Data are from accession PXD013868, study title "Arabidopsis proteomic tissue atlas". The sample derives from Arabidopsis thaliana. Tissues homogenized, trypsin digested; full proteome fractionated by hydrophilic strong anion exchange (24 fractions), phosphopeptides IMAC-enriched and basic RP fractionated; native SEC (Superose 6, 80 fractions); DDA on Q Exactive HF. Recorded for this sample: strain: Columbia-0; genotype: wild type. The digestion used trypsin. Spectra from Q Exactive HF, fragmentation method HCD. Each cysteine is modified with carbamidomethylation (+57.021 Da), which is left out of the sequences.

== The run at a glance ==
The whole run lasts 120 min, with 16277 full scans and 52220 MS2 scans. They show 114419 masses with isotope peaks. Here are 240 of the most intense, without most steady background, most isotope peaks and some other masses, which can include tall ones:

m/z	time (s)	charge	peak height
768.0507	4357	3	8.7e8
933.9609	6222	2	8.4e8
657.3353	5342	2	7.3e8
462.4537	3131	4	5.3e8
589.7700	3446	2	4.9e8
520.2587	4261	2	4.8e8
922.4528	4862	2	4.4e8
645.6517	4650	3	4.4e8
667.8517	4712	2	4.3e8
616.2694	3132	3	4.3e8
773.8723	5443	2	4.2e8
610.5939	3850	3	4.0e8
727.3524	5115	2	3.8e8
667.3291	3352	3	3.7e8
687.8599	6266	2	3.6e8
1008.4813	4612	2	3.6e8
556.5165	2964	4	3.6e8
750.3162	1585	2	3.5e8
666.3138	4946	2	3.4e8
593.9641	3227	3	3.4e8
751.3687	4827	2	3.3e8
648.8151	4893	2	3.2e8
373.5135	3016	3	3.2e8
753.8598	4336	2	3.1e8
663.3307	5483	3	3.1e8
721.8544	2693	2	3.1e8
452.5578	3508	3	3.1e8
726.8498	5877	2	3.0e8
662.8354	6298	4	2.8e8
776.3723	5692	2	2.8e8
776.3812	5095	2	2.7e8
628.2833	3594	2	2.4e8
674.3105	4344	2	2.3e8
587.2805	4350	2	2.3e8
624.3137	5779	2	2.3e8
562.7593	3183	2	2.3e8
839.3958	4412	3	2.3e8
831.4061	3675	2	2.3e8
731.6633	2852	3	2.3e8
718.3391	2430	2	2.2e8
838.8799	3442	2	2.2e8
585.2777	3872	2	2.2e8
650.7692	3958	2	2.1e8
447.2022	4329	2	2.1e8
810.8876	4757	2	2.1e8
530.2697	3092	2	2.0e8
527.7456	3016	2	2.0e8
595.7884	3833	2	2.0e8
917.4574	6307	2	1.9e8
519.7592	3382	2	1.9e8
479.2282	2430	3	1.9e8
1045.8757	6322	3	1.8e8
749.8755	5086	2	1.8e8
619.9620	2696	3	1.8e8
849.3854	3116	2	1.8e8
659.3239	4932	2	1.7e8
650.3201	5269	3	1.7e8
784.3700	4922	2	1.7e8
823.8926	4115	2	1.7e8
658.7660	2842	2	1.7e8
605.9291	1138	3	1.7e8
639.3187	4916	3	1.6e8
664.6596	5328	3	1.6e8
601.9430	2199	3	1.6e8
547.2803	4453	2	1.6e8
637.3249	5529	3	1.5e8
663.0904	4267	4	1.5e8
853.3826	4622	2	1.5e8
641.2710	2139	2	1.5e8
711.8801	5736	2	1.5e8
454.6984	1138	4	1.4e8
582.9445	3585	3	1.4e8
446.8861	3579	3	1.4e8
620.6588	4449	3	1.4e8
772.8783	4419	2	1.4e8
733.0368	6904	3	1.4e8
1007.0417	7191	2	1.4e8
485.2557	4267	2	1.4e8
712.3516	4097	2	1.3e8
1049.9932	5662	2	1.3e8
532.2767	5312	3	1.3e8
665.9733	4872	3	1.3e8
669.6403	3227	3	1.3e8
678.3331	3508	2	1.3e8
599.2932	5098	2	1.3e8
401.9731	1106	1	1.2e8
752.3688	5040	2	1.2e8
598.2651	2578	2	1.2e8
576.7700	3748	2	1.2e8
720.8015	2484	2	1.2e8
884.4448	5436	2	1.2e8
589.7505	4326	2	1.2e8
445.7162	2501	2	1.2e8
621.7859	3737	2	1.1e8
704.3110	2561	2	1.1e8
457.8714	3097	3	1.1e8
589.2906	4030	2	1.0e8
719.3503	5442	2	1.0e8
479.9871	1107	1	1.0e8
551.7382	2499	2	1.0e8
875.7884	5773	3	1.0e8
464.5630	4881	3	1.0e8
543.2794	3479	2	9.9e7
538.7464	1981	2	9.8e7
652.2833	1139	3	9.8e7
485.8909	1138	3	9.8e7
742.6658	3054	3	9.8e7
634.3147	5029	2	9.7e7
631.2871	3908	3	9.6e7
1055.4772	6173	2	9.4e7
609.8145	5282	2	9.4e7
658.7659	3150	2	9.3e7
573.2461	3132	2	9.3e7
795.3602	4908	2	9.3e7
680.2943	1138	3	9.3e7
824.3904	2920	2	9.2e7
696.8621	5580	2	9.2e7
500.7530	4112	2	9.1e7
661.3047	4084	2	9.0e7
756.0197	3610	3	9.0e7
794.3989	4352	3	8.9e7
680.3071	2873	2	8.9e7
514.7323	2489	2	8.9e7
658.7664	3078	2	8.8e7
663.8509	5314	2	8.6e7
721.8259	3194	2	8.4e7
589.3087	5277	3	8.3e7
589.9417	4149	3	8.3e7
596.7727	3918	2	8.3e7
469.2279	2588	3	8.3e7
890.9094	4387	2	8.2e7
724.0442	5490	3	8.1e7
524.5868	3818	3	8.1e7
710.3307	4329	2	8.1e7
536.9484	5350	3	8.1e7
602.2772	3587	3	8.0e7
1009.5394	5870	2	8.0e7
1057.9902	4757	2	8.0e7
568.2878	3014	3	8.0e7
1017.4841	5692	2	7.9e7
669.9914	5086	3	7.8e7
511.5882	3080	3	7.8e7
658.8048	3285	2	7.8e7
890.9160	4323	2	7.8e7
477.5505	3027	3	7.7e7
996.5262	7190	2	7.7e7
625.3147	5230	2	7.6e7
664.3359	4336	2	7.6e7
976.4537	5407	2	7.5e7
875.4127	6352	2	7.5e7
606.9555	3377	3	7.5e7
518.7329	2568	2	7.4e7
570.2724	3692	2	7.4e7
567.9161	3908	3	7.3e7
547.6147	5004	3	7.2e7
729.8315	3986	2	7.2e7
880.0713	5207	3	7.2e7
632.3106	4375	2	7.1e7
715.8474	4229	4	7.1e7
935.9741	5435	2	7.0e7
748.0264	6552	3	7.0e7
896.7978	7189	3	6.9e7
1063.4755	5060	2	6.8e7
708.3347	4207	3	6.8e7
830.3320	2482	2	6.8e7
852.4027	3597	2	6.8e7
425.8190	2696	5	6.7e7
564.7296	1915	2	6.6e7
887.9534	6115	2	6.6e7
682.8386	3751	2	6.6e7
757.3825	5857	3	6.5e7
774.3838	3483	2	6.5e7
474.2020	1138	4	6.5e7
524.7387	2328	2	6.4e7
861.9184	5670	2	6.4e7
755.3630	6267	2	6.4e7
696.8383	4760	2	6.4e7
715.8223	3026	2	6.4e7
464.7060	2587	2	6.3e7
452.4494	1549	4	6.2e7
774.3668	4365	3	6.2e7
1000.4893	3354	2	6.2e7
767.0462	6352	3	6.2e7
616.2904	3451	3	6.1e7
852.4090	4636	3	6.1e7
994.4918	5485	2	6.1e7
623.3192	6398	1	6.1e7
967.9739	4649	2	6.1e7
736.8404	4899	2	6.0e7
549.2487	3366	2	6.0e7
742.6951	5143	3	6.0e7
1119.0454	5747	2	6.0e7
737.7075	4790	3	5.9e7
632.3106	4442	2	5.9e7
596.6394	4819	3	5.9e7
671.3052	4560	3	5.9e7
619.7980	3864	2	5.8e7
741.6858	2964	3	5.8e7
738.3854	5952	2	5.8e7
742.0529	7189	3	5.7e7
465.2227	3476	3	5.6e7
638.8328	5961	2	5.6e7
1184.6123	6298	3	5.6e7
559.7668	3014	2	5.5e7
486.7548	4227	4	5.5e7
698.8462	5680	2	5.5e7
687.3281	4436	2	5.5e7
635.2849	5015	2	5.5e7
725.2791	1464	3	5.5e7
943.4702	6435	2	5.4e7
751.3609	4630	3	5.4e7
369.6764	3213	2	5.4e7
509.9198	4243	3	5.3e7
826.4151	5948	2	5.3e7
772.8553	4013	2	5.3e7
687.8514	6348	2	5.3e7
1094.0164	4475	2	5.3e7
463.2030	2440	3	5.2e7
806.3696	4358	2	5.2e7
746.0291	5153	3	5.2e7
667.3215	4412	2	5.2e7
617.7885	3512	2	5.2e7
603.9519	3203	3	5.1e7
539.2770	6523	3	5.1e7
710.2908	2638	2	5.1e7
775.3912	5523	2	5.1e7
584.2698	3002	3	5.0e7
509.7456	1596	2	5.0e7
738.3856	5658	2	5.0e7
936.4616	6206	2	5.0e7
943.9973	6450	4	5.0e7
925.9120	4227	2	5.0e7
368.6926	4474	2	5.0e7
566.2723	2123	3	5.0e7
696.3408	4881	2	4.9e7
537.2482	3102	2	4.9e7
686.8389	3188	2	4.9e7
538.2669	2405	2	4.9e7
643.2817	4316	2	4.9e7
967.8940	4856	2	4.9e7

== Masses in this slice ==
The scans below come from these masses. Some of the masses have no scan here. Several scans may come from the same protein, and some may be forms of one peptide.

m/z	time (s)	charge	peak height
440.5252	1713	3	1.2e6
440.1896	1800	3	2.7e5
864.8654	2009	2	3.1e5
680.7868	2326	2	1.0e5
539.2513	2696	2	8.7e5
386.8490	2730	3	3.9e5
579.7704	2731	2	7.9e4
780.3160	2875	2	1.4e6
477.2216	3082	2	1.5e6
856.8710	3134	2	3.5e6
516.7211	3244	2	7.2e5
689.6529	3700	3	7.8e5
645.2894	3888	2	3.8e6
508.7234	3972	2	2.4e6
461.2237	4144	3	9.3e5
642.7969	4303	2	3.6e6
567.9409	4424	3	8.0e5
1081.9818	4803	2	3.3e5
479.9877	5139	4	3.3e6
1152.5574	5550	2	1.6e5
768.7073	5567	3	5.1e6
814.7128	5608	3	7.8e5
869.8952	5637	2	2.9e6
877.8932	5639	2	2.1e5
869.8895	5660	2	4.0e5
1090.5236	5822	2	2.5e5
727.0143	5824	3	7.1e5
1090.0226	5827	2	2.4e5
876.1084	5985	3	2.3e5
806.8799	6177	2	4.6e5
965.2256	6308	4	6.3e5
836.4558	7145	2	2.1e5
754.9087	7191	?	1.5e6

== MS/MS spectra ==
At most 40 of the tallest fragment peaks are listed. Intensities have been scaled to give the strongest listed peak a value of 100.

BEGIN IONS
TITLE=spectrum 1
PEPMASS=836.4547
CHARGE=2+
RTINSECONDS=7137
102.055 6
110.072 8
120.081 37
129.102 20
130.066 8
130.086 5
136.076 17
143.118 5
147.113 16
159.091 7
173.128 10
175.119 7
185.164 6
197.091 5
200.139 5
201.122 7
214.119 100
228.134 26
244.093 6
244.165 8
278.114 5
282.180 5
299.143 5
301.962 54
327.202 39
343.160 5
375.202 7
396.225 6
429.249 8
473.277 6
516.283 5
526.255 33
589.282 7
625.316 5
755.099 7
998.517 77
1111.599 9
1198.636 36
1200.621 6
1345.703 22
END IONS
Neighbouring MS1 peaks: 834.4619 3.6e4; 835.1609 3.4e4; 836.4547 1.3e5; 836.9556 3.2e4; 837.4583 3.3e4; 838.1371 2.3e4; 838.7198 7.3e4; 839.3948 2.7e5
Annotation: y1 (147.113); y4 (526.255); y5 (625.316); y8 (998.517); y9 (1111.599); y10 (1198.636); y11 (1345.703); b2 (214.119); b3 (327.202); y1-H2O (129.102); y1-NH3 (130.086); b2-NH3 (197.091); internal-SL-CO (173.128); internal-NL-CO (200.139); internal-SL (201.122); internal-NL (228.134); internal-NLF (375.202); internal-PYLV (473.277); immonium E (102.055); immonium F (120.081); immonium Y (136.076)
Possible sequences: {"VNLFSLPYLVYSEK": 0.99}

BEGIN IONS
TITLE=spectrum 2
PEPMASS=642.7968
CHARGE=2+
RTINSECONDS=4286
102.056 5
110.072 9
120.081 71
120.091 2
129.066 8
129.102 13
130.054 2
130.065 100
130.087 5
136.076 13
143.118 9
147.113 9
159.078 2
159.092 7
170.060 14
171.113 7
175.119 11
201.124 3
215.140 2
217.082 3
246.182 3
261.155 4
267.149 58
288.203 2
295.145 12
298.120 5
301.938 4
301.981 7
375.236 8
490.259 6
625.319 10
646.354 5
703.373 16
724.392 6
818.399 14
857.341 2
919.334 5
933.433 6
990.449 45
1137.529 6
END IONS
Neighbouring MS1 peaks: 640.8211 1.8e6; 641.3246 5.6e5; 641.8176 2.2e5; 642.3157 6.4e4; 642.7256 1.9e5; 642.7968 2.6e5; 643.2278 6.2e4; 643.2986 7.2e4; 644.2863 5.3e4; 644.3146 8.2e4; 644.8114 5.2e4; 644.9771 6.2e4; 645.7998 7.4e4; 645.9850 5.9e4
Annotation: y1 (175.119); y2 (288.203); y3 (375.236); y4 (490.259); y6 (646.354); y7 (703.373); y8 (818.399); y9 (933.433); y10 (990.449); y11 (1137.529); b2 (295.145); a2 (267.149); internal-SI (201.124); immonium F (120.081)
Possible sequences: {"FFGDDGGVDSIR": 0.99}

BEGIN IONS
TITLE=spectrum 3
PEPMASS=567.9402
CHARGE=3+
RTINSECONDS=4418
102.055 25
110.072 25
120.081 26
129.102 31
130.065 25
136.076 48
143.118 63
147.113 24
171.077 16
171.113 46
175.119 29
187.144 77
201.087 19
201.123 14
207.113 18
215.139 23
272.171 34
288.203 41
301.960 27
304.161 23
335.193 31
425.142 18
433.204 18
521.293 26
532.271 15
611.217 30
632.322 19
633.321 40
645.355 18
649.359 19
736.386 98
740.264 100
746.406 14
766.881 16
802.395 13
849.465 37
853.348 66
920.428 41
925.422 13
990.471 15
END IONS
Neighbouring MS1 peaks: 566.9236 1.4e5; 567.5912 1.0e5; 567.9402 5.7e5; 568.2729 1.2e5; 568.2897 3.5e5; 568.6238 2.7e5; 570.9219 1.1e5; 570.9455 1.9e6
Annotation: y1 (147.113); y3 (335.193); y5 (521.293); y7 (736.386); y8 (849.465); b4 (425.142); b5 (611.217); b6 (740.264); b7 (853.348); y1-H2O (129.102); y6-NH3 (632.322); immonium E (102.055); immonium H (110.072)
Possible sequences: {"HGDDWELISQSVSTK": 0.99}
Probably co-isolated: VAEAVDKDELTVEER/3 at m/z 568.28, with b2 (171.113); y1 (175.119); y2 (304.161); y3 (433.204); y4 (532.271); y5 (633.321); y6 (746.406); y8 (990.471)

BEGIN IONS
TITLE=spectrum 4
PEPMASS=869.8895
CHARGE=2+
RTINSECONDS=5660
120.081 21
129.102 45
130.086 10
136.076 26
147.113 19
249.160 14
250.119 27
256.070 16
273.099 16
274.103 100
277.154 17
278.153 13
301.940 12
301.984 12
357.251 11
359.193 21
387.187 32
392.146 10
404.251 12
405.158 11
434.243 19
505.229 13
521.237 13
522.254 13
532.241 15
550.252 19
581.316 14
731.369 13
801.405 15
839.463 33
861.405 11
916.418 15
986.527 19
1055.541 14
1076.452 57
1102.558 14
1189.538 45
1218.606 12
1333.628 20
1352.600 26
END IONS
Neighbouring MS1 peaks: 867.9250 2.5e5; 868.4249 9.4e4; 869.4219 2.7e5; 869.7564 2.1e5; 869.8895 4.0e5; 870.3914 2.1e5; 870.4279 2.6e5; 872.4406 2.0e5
Annotation: y1 (147.113); y2 (278.153); y4 (434.243); y5 (581.316); y7 (801.405); y8 (916.418); y9 (1076.452); y10 (1189.538); y11 (1352.600); b3 (274.103); b4 (387.187); b5 (550.252); y1-H2O (129.102); y1-NH3 (130.086); b5-H2O (532.241); a4 (359.193); a5 (522.254); internal-LY-CO (249.160); internal-LY (277.154); immonium F (120.081); immonium Y (136.076)
Possible sequences: {"TGDLYICDGYFGVMK": 0.90}

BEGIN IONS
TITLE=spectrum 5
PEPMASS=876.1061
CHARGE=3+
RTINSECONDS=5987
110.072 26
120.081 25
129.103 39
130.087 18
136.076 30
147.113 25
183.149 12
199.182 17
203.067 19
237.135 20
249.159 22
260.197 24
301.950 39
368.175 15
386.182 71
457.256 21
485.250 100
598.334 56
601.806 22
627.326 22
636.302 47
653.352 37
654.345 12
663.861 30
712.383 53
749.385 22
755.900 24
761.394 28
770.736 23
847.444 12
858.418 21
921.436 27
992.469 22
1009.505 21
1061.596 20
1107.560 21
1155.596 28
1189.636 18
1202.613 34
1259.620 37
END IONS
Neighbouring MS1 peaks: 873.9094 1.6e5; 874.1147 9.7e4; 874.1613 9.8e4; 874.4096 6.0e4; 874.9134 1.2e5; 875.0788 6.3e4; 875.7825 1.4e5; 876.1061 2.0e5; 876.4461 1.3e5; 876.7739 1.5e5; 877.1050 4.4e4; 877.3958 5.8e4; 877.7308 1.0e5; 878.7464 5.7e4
Annotation: y5 (653.352); y8 (1009.505); y19++ (1155.596); y19+++ (770.736); b2 (203.067); y5-NH3 (636.302); y6-NH3 (749.385); y8-NH3 (992.469); immonium F (120.081); immonium Y (136.076)
Possible sequences: {"SDNPYDAADKWLLKENLPFAYR": 0.60}

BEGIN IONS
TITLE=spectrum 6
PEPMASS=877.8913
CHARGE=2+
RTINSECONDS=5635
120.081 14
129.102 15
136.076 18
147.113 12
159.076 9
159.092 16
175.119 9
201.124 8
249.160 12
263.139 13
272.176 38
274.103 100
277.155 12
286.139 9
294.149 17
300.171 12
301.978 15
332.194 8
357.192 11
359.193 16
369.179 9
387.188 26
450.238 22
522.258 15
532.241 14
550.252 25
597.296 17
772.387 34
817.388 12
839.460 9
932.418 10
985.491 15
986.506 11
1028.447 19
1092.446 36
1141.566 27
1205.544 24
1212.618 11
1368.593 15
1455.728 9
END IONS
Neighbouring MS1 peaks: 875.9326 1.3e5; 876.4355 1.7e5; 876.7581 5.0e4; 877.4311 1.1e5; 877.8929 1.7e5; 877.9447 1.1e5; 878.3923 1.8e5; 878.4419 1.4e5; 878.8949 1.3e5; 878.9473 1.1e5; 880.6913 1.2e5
Against scan 4, this peptide measures about 16.00 Da heavier. Shared peaks include that scan's b3, b4, b5 and y1. Moved by the same mass: scan 4's y2 to 294.149, y4 to 450.238, y8 to 932.418, y9 to 1092.446, y10 to 1205.544.
Annotation: y1 (147.113); y2 (294.149); y4 (450.238); y7 (817.388); y8 (932.418); y9 (1092.446); y10 (1205.544); y11 (1368.593); b2 (159.076); b3 (274.103); b4 (387.188); b5 (550.252); y1-H2O (129.102); y9-CH4SO (1028.447); b4-H2O (369.179); b5-H2O (532.241); a4 (359.193); a5 (522.258); internal-LY-CO (249.160); internal-LY (277.155); internal-GDL (286.139); immonium F (120.081); immonium Y (136.076)
Possible sequences: {"TGDLYICDGYFGVM[+15.9949]K": 0.99}
Probably co-isolated: WIGWAGVNVPDEVGQK/2 at m/z 877.95, with b2 (300.171); y3 (332.194); b3 (357.192); y7 (772.387); y9 (985.491); y12 (1212.618); y14 (1455.728)

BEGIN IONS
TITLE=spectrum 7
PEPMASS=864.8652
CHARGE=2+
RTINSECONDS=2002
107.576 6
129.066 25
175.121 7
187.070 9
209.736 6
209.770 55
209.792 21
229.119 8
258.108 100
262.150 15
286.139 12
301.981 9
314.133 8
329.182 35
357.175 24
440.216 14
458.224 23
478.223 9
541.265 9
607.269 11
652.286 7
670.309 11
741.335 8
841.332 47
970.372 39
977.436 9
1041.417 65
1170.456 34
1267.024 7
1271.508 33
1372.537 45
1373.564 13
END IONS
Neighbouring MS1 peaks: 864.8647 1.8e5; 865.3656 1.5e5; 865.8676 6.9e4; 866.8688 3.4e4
Annotation: y1 (175.121); y2 (262.150); y4 (478.223); y5 (607.269); y7 (841.332); y8 (970.372); y9 (1041.417); y10 (1170.456); y11 (1271.508); y12 (1372.537); b2 (129.066); b3 (258.108); b4 (357.175); b5 (458.224); b5-H2O (440.216); b6-H2O (541.265); b7-H2O (670.309); b8-H2O (741.335); a4 (329.182); internal-GE (187.070); internal-EV (229.119); internal-GEV (286.139)
Possible sequences: {"AGEVTTEAESM[+15.9949]ESESR": 0.99}

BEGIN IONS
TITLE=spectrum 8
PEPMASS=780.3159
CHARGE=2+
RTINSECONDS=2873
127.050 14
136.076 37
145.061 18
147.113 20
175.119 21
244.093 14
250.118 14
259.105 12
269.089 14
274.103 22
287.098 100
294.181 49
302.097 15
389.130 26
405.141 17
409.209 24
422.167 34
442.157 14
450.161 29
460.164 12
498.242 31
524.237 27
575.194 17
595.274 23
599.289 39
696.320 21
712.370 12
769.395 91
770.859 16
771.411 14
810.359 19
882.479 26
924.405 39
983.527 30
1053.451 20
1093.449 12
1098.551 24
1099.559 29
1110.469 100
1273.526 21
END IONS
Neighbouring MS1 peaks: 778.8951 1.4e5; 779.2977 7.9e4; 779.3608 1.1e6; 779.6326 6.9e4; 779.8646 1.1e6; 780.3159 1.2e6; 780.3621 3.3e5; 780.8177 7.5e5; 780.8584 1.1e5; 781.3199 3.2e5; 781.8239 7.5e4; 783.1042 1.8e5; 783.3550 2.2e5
Annotation: y1 (147.113); y2 (294.181); y3 (409.209); y4 (524.237); y5 (595.274); y6 (696.320); y7 (810.359); y8 (924.405); y9 (1053.451); y10 (1110.469); y11 (1273.526); b3 (287.098); b4 (450.161); y10-NH3 (1093.449); b3-H2O (269.089); a2 (145.061); a3 (259.105); a4 (422.167); internal-EN (244.093); internal-ADD (302.097); immonium Y (136.076)
Possible sequences: {"N[+0.9840]GNYGENNTADDFK": 0.95, "NGN[+0.9840]YGENNTADDFK": 0.05}
Too few site-determining ions to place the modification firmly.

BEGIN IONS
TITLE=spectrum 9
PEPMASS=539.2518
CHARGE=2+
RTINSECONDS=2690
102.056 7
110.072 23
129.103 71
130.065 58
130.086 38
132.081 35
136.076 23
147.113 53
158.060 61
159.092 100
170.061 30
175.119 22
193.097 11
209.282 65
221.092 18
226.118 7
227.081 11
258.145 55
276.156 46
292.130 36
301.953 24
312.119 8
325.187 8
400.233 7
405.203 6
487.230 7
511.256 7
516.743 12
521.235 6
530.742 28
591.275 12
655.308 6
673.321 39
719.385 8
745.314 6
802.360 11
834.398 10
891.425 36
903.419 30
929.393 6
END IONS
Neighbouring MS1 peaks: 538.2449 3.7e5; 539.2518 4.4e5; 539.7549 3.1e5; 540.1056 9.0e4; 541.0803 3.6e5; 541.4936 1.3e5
Annotation: y1 (147.113); y2 (276.156); y3 (405.203); y4 (591.275); y5 (719.385); y6 (834.398); y7 (891.425); b4 (487.230); b5 (673.321); b6 (802.360); y1-H2O (129.103); y1-NH3 (130.086); y2-H2O (258.145); b5-H2O (655.308); parent-NH3++ (530.742); immonium E (102.056); immonium W (159.092)
Possible sequences: {"WGDKWEEK": 0.99}

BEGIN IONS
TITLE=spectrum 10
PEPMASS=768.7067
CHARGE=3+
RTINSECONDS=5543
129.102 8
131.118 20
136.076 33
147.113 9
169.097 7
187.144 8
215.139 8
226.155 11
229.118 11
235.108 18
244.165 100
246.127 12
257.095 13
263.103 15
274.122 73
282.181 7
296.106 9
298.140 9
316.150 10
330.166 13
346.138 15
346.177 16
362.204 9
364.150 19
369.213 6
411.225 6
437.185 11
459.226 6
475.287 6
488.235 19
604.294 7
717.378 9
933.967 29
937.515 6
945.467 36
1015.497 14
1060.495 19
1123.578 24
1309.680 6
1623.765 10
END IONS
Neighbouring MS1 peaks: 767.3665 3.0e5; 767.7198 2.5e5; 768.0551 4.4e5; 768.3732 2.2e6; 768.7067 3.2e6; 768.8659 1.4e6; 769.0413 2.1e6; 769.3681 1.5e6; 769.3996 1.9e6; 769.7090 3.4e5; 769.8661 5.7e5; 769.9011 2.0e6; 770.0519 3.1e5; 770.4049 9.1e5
Annotation: y1 (147.113); y2 (244.165); y6 (604.294); y7 (717.378); y17++ (933.967); y18++ (1015.497); b2 (274.122); b3 (437.185); y1-H2O (129.102); y2-H2O (226.155); a2 (246.127); internal-PA (169.097); internal-IT-CO (187.144); internal-IT (215.139); internal-PAL (282.181); internal-LES (330.166); internal-PALE (411.225); immonium Y (136.076)
Possible sequences: {"ICYPALESSEWHIITGSDPK as its M+1 isotope": 0.90}

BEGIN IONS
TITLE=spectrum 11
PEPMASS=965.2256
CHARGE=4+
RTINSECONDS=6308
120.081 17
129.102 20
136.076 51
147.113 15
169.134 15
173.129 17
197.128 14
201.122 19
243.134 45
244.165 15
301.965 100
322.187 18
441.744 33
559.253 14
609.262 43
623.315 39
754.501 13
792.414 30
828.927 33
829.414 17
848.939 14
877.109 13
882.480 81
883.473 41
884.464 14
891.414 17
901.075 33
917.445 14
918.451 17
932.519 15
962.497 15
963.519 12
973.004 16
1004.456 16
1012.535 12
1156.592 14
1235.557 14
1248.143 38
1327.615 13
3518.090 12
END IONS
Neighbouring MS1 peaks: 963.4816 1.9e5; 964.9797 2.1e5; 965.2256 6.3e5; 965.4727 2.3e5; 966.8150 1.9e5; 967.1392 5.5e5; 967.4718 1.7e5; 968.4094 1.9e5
Annotation: y7 (882.480); y7++ (441.744); y14++ (792.414); y15++ (848.939); y17++ (973.004); b2 (201.122); b9 (962.497); b12 (1327.615); a2 (173.129); immonium F (120.081); immonium Y (136.076)
Possible sequences: {"TVPHGQQTISYDNENDLTFIGLVGM[+15.9949]LDPPREEVR as its M+1 isotope": 0.45, "TVPHGQQTISYDNEN[+0.9840]DLTFIGLVGM[+15.9949]LDPPREEVR": 0.05, "TVPHGQQTISYDN[+0.9840]ENDLTFIGLVGM[+15.9949]LDPPREEVR": 0.05}
The 1 Da shift has two readings: isotope or deamidation.

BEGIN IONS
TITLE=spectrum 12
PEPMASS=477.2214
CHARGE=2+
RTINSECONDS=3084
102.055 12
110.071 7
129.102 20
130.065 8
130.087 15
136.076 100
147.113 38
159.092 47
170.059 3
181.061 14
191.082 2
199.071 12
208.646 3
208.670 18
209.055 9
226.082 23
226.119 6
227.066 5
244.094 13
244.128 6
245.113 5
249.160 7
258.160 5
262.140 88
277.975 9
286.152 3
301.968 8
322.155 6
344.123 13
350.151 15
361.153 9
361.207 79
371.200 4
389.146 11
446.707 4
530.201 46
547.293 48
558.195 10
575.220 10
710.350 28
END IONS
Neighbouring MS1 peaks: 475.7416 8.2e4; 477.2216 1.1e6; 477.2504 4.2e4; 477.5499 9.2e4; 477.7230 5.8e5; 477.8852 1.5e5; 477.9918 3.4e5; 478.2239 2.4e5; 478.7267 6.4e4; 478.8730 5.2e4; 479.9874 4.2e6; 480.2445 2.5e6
Annotation: y1 (147.113); y2 (262.140); y3 (361.207); y4 (547.293); y5 (710.350); b2 (244.094); y1-H2O (129.102); y1-NH3 (130.087); y2-H2O (244.128); y2-NH3 (245.113); b2-H2O (226.082); b2-NH3 (227.066); b3-H2O (389.146); b4-H2O (575.220); a1 (102.055); internal-WV-CO (258.160); internal-WV (286.152); internal-YW-CO (322.155); internal-YW (350.151); immonium Y (136.076); immonium W (159.092)
Possible sequences: {"ENYWVDK": 0.95}

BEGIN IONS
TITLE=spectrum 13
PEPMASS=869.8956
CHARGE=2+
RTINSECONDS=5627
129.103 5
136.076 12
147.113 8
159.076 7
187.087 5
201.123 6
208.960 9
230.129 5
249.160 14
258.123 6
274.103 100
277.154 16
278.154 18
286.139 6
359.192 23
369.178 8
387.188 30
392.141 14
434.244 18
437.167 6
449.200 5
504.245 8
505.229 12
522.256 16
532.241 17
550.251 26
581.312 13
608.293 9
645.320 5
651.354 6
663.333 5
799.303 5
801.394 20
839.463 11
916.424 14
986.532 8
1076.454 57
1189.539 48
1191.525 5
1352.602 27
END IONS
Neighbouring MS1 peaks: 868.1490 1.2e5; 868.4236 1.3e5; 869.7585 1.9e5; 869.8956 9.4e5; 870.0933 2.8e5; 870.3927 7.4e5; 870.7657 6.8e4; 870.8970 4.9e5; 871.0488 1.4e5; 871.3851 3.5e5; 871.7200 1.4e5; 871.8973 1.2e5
The same precursor as scan 4. Recurring here: scan 4's y2, y4, y5, y7, y8, y9, y10 and y11.
Annotation: y1 (147.113); y2 (278.154); y4 (434.244); y5 (581.312); y7 (801.394); y8 (916.424); y9 (1076.454); y10 (1189.539); y11 (1352.602); b2 (159.076); b3 (274.103); b4 (387.188); b5 (550.251); b6 (663.333); y1-H2O (129.103); b4-H2O (369.178); b5-H2O (532.241); b6-H2O (645.320); a4 (359.192); a5 (522.256); internal-LY-CO (249.160); internal-LY (277.154); internal-GDL (286.139); internal-GDLY (449.200); immonium Y (136.076)
Possible sequences: {"TGDLYICDGYFGVMK": 0.99}

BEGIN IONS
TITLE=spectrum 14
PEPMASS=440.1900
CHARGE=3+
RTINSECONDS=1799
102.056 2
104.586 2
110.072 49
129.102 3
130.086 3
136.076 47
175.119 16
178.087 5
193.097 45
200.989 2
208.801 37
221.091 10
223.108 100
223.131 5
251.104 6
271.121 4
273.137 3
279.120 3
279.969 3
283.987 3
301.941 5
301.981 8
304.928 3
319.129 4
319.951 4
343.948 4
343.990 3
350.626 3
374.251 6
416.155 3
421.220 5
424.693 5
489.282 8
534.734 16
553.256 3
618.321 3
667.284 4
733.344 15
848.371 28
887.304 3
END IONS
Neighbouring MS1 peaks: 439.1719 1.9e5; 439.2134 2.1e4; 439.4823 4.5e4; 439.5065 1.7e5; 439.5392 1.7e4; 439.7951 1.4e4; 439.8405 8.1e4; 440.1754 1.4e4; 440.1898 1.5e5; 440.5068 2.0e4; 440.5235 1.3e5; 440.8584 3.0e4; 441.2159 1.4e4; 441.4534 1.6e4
Annotation: y1 (175.119); y3 (374.251); y4 (489.282); y5 (618.321); y6 (733.344); y7 (848.371); y7++ (424.693); y9++ (534.734); b2 (251.104); a2 (223.108); internal-YG-CO (193.097); internal-YG (221.091); immonium E (102.056); immonium Y (136.076)
Possible sequences: {"SYGYDDEDAKR": 0.99}

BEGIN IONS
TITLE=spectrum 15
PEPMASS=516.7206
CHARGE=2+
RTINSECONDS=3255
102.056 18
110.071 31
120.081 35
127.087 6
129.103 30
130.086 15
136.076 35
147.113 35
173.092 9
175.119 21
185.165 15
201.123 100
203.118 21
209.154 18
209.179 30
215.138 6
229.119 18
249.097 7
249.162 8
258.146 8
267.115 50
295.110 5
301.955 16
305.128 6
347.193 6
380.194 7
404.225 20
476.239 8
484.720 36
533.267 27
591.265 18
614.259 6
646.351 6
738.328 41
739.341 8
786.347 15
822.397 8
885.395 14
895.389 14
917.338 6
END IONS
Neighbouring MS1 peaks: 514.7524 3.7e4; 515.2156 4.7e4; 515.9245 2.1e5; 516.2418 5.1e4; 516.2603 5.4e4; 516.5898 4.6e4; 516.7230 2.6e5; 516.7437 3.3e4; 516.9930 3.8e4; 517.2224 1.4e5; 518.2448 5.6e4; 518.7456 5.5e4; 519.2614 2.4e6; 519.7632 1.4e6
Annotation: y1 (147.113); y3 (347.193); y4 (476.239); y5 (591.265); y6 (738.328); y7 (885.395); b2 (295.110); y1-H2O (129.103); y1-NH3 (130.086); y2-H2O (258.146); a2 (267.115); parent-CH4SO++ (484.720); immonium E (102.056); immonium F (120.081)
Possible sequences: {"M[+15.9949]FFDEAEK": 0.99}

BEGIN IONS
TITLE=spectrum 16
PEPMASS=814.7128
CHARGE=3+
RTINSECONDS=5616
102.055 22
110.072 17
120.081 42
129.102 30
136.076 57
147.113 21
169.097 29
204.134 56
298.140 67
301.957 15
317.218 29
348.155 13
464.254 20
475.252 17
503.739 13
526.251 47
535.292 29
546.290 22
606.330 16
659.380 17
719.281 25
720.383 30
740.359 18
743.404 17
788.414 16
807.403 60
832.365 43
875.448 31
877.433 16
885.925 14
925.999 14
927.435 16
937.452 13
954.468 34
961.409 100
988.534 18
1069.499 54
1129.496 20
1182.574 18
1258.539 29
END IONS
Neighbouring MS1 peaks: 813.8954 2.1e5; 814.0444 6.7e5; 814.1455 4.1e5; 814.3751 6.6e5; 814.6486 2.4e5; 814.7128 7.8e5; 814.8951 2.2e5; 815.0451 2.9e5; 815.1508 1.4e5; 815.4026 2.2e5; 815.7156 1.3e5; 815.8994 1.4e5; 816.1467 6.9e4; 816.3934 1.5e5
Annotation: y1 (147.113); y2 (204.134); y3 (317.218); y4 (464.254); y5 (535.292); y6 (606.330); y8 (807.403); y9 (954.468); y10 (1069.499); y11 (1182.574); y14++ (740.359); b5 (719.281); b6 (832.365); b7 (961.409); b9 (1129.496); b10 (1258.539); y1-H2O (129.102); y8-CH4SO (743.404); y9-NH3 (937.452); y10-H2O++ (526.251); internal-PA (169.097); internal-EPA (298.140); immonium E (102.055); immonium F (120.081)
Possible sequences: {"KCDWEIEPAELDFSNAAM[+15.9949]IGK as its M+2 isotope": 0.99}

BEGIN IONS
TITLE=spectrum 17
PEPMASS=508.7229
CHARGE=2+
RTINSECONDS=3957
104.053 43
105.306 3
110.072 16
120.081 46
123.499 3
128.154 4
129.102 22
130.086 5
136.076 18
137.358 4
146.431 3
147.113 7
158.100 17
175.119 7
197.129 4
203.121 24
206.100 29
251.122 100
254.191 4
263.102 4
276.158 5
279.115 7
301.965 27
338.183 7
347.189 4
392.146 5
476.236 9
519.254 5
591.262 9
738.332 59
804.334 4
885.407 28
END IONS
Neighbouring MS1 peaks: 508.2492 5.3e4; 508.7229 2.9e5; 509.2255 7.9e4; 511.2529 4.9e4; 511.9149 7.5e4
Compared with scan 15, the neutral mass is about 16.00 Da lighter. Recurring here: scan 15's y1, y3, y4, y5, y6 and y7. Moved by the same mass: that scan's b2 to 279.115.
Annotation: y1 (147.113); y2 (276.158); y3 (347.189); y4 (476.236); y5 (591.262); y6 (738.332); y7 (885.407); b2 (279.115); y1-H2O (129.102); y1-NH3 (130.086); a2 (251.122); internal-FD (263.102); internal-FDE (392.146); immonium M (104.053); immonium F (120.081)
Possible sequences: {"MFFDEAEK": 0.99}

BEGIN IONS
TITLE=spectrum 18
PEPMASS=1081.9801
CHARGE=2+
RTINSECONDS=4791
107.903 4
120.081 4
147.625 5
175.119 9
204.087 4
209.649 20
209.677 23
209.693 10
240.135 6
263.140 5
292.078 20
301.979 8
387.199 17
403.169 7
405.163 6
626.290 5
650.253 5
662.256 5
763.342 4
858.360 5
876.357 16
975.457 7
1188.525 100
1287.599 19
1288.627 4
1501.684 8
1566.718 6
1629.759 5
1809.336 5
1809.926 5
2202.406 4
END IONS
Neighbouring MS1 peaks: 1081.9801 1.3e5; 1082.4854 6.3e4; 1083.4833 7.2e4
Annotation: y1 (175.119); y5 (650.253); y6 (763.342); y10 (1188.525); y11 (1287.599); y13 (1501.684); y15 (1629.759); b2 (292.078); b3 (405.163); b6 (662.256); b8 (876.357); b8-H2O (858.360); b15-H2O (1566.718)
Possible sequences: {"MCLEGADVVPAQEIAECDR": 0.99}

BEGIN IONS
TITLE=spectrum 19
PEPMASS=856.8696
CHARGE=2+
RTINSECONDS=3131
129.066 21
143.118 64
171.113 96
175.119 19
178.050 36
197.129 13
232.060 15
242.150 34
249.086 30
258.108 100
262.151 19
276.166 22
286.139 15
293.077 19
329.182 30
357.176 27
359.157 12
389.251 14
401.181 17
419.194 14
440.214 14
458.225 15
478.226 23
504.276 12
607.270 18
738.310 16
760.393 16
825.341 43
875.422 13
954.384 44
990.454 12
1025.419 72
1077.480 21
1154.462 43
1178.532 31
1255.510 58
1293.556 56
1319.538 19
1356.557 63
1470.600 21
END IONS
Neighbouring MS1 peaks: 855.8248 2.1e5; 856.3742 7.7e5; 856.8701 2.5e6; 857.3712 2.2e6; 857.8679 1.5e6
Relative to scan 7, this peptide measures about 15.99 Da lighter. Recurring here: that scan's b2, b3, b4, b5, y1, y2, y4 and y5. Moved by the same mass: that scan's y7 to 825.341, y8 to 954.384, y9 to 1025.419, y10 to 1154.462, y11 to 1255.510.
Annotation: y1 (175.119); y2 (262.151); y4 (478.226); y5 (607.270); y6 (738.310); y7 (825.341); y8 (954.384); y9 (1025.419); y10 (1154.462); y11 (1255.510); y12 (1356.557); b2 (129.066); b3 (258.108); b4 (357.176); b5 (458.225); b5-H2O (440.214); a4 (329.182); internal-GEV (286.139)
Possible sequences: {"AGEVTTEAESMESESR": 0.99}

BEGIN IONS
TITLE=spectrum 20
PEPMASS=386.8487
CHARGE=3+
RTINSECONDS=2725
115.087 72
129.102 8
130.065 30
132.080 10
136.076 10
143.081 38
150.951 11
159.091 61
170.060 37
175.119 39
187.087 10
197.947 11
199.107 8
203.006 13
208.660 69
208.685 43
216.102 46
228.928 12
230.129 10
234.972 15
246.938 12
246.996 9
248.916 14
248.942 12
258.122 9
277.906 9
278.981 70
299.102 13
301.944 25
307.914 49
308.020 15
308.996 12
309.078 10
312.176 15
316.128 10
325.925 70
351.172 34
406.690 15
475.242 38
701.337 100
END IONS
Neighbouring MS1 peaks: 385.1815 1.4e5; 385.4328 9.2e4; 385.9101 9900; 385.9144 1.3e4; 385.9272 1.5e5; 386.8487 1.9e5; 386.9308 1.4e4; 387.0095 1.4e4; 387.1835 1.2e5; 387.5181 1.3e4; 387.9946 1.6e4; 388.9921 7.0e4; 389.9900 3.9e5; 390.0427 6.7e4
Annotation: y1 (175.119); y2 (312.176); y3 (475.242); y5 (701.337); y5++ (351.172); b2 (143.081); y6-H2O++ (406.690); a2 (115.087); immonium Y (136.076); immonium W (159.091)
Possible sequences: {"AAWEPEYHR": 0.99}

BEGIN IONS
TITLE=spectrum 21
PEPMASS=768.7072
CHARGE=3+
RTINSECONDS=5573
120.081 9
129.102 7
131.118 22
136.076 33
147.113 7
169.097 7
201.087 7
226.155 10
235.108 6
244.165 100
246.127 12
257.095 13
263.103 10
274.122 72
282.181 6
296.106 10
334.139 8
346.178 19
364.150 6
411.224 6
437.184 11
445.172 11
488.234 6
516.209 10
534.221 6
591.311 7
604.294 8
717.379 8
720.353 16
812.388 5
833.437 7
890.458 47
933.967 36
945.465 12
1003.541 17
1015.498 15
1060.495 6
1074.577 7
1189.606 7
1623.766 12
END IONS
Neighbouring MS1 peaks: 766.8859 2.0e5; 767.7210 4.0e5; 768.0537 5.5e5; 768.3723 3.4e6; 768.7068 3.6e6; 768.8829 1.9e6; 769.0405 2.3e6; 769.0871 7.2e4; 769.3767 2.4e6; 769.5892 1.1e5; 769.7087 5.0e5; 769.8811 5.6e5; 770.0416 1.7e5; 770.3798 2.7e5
Annotation: y1 (147.113); y2 (244.165); y6 (604.294); y7 (717.379); y17++ (933.967); y18++ (1015.498); b2 (274.122); b3 (437.184); y1-H2O (129.102); y2-H2O (226.155); a2 (246.127); internal-PA (169.097); internal-PAL (282.181); internal-PALE (411.224); immonium Y (136.076)
Possible sequences: {"ICYPALESSEWHIITGSDPK as its M+1 isotope": 0.90}

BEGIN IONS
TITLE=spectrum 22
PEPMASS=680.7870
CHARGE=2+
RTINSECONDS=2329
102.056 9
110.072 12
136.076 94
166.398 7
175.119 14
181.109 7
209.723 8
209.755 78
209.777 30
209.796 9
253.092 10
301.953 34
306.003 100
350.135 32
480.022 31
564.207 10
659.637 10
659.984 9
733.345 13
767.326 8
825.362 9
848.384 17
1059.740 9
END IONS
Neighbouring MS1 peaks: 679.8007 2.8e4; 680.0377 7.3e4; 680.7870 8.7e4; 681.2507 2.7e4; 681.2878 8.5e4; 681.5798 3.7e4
Compared with scan 14, the neutral mass is about 42.01 Da heavier. Recurring here: scan 14's y1, y6 and y7.
Annotation: y1 (175.119); y6 (733.345); y7 (848.384); b3 (350.135); a1 (102.056); immonium Y (136.076)
Possible sequences: {"[+42.0106]-SYGYDDEDAKR": 0.90}

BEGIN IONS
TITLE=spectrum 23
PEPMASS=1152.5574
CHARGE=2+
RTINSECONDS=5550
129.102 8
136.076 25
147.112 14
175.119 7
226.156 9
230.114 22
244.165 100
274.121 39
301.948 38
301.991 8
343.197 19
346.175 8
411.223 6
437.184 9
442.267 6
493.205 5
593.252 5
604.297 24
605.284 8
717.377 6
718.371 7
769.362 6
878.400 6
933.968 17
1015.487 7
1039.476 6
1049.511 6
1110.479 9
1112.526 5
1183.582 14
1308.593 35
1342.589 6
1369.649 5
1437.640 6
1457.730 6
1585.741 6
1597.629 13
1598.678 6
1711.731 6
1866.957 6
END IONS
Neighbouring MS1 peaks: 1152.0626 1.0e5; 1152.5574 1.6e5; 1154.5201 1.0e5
Annotation: y1 (147.112); y2 (244.165); y6 (604.297); y7 (717.377); y12 (1369.649); y14 (1585.741); y17 (1866.957); y17++ (933.968); y18++ (1015.487); b2 (274.121); b3 (437.184); b5 (605.284); b6 (718.371); y1-H2O (129.102); y2-H2O (226.156); internal-PALE (411.223); immonium Y (136.076)
Possible sequences: {"ICYPALESSEWHIITGSDPK as its M+1 isotope": 0.90}

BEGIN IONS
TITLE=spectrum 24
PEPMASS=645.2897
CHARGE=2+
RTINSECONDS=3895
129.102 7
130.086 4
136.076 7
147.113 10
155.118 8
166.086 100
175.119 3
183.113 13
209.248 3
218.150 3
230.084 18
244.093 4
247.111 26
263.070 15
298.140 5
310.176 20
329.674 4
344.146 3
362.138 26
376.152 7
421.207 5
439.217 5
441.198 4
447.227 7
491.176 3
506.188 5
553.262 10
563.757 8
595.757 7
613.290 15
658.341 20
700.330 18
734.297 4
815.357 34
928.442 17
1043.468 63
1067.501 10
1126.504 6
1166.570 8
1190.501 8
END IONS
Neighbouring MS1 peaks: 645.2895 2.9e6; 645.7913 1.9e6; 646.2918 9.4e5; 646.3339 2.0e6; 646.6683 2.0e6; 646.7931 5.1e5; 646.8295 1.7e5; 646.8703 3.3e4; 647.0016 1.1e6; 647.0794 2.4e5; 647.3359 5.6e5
Annotation: y1 (147.113); y2 (310.176); y3 (439.217); y4 (553.262); y5 (700.330); y6 (815.357); y7 (928.442); y8 (1043.468); y9 (1190.501); y9++ (595.757); b2 (247.111); b3 (362.138); y1-H2O (129.102); y1-NH3 (130.086); y3-H2O (421.207); y9-CH4SO (1126.504); y9-CH4SO++ (563.757); b2-CH4SO (183.113); b3-CH4SO (298.140); parent-CH4SO++ (613.290); internal-NE (244.093); internal-M[+15.9949]D (263.070); internal-DID (344.146); internal-M[+15.9949]DI (376.152); internal-DFNE (506.188); immonium Y (136.076)
Possible sequences: {"VM[+15.9949]DIDFNEYK": 0.99}

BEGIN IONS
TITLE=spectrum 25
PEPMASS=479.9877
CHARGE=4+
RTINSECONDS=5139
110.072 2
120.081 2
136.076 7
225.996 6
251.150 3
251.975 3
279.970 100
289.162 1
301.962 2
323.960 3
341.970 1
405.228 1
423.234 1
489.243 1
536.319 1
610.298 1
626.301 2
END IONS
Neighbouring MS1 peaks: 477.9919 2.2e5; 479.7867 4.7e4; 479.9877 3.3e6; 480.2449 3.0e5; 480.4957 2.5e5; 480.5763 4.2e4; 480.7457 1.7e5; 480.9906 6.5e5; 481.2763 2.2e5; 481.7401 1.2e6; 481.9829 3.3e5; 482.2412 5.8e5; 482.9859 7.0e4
Annotation: none
Possible sequences: not identified

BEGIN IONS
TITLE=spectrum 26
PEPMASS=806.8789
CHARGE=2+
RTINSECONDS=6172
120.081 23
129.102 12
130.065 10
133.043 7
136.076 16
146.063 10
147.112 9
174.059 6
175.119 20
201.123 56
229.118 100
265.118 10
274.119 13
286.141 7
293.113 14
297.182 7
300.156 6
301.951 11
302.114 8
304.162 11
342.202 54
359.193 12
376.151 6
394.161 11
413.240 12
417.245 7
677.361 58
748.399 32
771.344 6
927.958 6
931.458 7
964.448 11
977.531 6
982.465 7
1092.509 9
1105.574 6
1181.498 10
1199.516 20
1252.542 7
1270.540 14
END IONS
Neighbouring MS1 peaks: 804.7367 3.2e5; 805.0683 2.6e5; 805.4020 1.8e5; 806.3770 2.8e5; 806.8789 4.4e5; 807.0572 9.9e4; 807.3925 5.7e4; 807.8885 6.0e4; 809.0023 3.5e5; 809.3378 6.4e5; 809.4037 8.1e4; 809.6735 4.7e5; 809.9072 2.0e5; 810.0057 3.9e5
Annotation: none
Possible sequences: unidentified

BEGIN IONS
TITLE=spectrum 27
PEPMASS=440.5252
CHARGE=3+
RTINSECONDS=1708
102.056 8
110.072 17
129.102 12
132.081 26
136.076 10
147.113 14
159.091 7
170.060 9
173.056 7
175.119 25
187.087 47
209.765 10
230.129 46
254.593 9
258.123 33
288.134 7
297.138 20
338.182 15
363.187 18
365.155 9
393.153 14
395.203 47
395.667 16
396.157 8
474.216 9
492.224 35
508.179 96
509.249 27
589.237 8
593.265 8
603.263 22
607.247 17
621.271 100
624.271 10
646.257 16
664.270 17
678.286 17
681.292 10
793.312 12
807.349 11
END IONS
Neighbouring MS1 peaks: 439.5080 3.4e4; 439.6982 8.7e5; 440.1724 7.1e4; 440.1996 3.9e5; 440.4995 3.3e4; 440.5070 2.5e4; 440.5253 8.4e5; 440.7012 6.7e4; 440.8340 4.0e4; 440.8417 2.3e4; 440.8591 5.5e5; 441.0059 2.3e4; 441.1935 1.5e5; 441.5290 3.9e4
Annotation: y1 (175.119); y2 (338.182); y3 (395.203); y4 (509.249); y5 (624.271); y6 (681.292); y4-NH3 (492.224); y5-NH3 (607.247); y6-NH3 (664.270); b4-H2O (393.153); b5-H2O (508.179); b5-H2O++ (254.593); b6-H2O (621.271); b7-H2O (678.286); b8-H2O (793.312); a1 (102.056); internal-GD (173.056); immonium H (110.072); immonium Y (136.076)
Possible sequences: {"ESGHDLGDNGYR": 0.99}

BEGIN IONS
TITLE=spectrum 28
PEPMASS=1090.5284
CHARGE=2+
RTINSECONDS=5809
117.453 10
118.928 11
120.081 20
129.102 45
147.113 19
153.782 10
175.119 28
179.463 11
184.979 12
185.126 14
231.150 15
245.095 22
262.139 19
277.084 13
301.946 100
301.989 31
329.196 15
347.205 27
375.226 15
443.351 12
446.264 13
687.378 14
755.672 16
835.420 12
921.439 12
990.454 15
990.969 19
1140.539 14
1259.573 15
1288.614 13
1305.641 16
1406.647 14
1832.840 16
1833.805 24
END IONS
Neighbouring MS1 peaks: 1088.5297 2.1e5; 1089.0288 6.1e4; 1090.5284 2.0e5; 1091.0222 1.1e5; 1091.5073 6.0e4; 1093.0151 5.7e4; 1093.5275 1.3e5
Annotation: y1 (147.113); y2 (262.139); y3 (375.226); y4 (446.264); y16 (1832.840); y17++ (990.454); b3 (347.205); b7 (835.420); y1-H2O (129.102); b3-H2O (329.196); immonium F (120.081)
Possible sequences: {"KAFPLYDSSYDSVMEAIDK as its M+1 isotope": 0.90}

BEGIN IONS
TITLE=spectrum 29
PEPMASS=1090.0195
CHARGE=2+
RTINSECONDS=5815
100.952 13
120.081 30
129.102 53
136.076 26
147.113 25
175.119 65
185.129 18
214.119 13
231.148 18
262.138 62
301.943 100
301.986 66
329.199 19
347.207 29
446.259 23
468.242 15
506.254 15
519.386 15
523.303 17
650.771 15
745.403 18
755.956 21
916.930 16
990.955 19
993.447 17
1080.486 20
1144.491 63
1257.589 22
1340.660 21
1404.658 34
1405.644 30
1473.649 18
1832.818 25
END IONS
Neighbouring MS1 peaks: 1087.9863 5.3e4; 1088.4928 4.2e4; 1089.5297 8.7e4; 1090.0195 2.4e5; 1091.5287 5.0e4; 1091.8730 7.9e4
Annotation: y1 (147.113); y2 (262.138); y4 (446.259); y11 (1257.589); y16 (1832.818); y16++ (916.930); b3 (347.207); y1-H2O (129.102); b3-H2O (329.199); immonium F (120.081); immonium Y (136.076)
Possible sequences: {"KAFPLYDSSYDSVMEAIDK": 0.90}

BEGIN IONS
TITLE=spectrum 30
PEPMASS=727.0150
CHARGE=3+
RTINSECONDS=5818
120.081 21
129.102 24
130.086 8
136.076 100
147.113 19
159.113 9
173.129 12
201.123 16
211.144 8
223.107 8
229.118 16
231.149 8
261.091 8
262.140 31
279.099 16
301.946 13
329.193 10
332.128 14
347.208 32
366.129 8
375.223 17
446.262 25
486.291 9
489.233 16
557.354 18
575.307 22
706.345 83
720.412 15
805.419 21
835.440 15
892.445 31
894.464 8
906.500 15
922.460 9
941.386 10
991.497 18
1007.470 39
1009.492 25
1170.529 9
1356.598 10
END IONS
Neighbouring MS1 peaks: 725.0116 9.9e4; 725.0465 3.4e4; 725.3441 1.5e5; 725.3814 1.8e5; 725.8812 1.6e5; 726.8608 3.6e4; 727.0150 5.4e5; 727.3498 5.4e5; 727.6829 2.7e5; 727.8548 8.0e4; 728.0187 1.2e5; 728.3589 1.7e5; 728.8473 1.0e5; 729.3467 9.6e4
Same neutral mass as scan 29, at another charge and at about the same time. The peaks in common include that scan's b3, y1, y2 and y4.
Annotation: y1 (147.113); y2 (262.140); y3 (375.223); y4 (446.262); y5 (575.307); y6 (706.345); y7 (805.419); y8 (892.445); y9 (1007.470); y10 (1170.529); b3 (347.208); b5 (557.354); b6 (720.412); b7 (835.440); b8 (922.460); b9 (1009.492); y1-H2O (129.102); y1-NH3 (130.086); b3-H2O (329.193); b9-H2O (991.497); b12-H2O (1356.598); internal-ID-CO (201.123); internal-PL (211.144); internal-ID (229.118); internal-ME (261.091); internal-YD (279.099); internal-MEA (332.128); internal-YDS (366.129); internal-PLYD (489.233); immonium F (120.081); immonium Y (136.076)
Possible sequences: {"KAFPLYDSSYDSVMEAIDK": 0.99}

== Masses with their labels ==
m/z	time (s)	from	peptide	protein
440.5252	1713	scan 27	ESGHDLGDNGYR	ESV1
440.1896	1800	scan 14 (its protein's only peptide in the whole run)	SYGYDDEDAKR	PME28 (rests on one peptide)
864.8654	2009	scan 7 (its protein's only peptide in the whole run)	AGEVTTEAESM[+15.9949]ESESR	hypothetical protein (A0A384KM82) (rests on one peptide)
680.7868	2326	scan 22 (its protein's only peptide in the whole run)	[+42.0106]-SYGYDDEDAKR	PME28 (rests on one peptide)
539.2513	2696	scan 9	WGDKWEEK	ESV1
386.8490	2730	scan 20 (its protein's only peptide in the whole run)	AAWEPEYHR	Myb/SANT-like DNA-binding domain protein (Q0WRG4) (rests on one peptide)
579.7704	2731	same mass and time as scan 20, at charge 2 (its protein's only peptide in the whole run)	AAWEPEYHR	Myb/SANT-like DNA-binding domain protein (Q0WRG4) (rests on one peptide)
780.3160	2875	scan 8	N[+0.9840]GNYGENNTADDFK (site uncertain)	SWI3A
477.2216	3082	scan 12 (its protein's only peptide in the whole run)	ENYWVDK	INVH (rests on one peptide)
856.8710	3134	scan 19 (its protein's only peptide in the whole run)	AGEVTTEAESMESESR	hypothetical protein (A0A384KM82) (rests on one peptide)
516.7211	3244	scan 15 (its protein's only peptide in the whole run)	M[+15.9949]FFDEAEK	PSY1 (rests on one peptide)
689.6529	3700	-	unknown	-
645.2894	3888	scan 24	VM[+15.9949]DIDFNEYK	hypothetical protein (A0A7G2EML3)
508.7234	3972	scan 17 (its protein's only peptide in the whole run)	MFFDEAEK	PSY1 (rests on one peptide)
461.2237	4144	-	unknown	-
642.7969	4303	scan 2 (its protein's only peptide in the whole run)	FFGDDGGVDSIR	hypothetical protein (A0A7G2F229) (rests on one peptide)
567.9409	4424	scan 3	HGDDWELISQSVSTK	SWI3A
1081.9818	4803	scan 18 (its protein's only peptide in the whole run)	MCLEGADVVPAQEIAECDR	ASY2 (rests on one peptide)
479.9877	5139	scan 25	unknown	-
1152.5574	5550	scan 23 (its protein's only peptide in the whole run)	ICYPALESSEWHIITGSDPK as its M+1 isotope	INVH (rests on one peptide)
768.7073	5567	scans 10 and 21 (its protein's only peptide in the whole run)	ICYPALESSEWHIITGSDPK as its M+1 isotope	INVH (rests on one peptide)
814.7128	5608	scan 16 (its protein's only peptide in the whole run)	KCDWEIEPAELDFSNAAM[+15.9949]IGK as its M+2 isotope	VIK (rests on one peptide)
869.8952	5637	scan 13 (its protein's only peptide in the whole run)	TGDLYICDGYFGVMK	SSL8 (rests on one peptide)
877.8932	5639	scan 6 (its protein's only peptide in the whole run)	TGDLYICDGYFGVM[+15.9949]K	SSL8 (rests on one peptide)
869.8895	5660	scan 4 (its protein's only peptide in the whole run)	TGDLYICDGYFGVMK	SSL8 (rests on one peptide)
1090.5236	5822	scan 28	KAFPLYDSSYDSVMEAIDK as its M+1 isotope	PPOX2
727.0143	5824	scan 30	KAFPLYDSSYDSVMEAIDK	PPOX2
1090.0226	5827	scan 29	KAFPLYDSSYDSVMEAIDK	PPOX2
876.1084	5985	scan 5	SDNPYDAADKWLLKENLPFAYR (uncertain)	hypothetical protein (A0A7G2EML3), if the peptide is right
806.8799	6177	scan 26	unknown	-
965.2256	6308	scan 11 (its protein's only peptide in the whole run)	TVPHGQQTISYDNENDLTFIGLVGM[+15.9949]LDPPREEVR as its M+1 isotope (only a guess)	ECA3, if the peptide is right (rests on one peptide)
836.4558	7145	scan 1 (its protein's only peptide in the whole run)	VNLFSLPYLVYSEK	At2g35920 (rests on one peptide)
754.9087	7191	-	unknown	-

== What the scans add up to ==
- Scans 3 and 8: 2 peptides of SWI/SNF complex subunit SWI3A (SWI3A, Q8W475). These scans cover residues 205-218 and 243-257 of its 512 residues.
- Scans 9 and 27: 2 peptides of Protein EARLY STARVATION 1, chloroplastic (ESV1, F4I9G2). These scans cover residues 156-167 and 309-316 of its 426 residues.
- Scans 10, 12, 21 and 23: 2 peptides of Probable alkaline/neutral invertase A, chloroplastic (INVH, Q84JL5). These scans cover residues 382-388 and 488-507 of its 633 residues.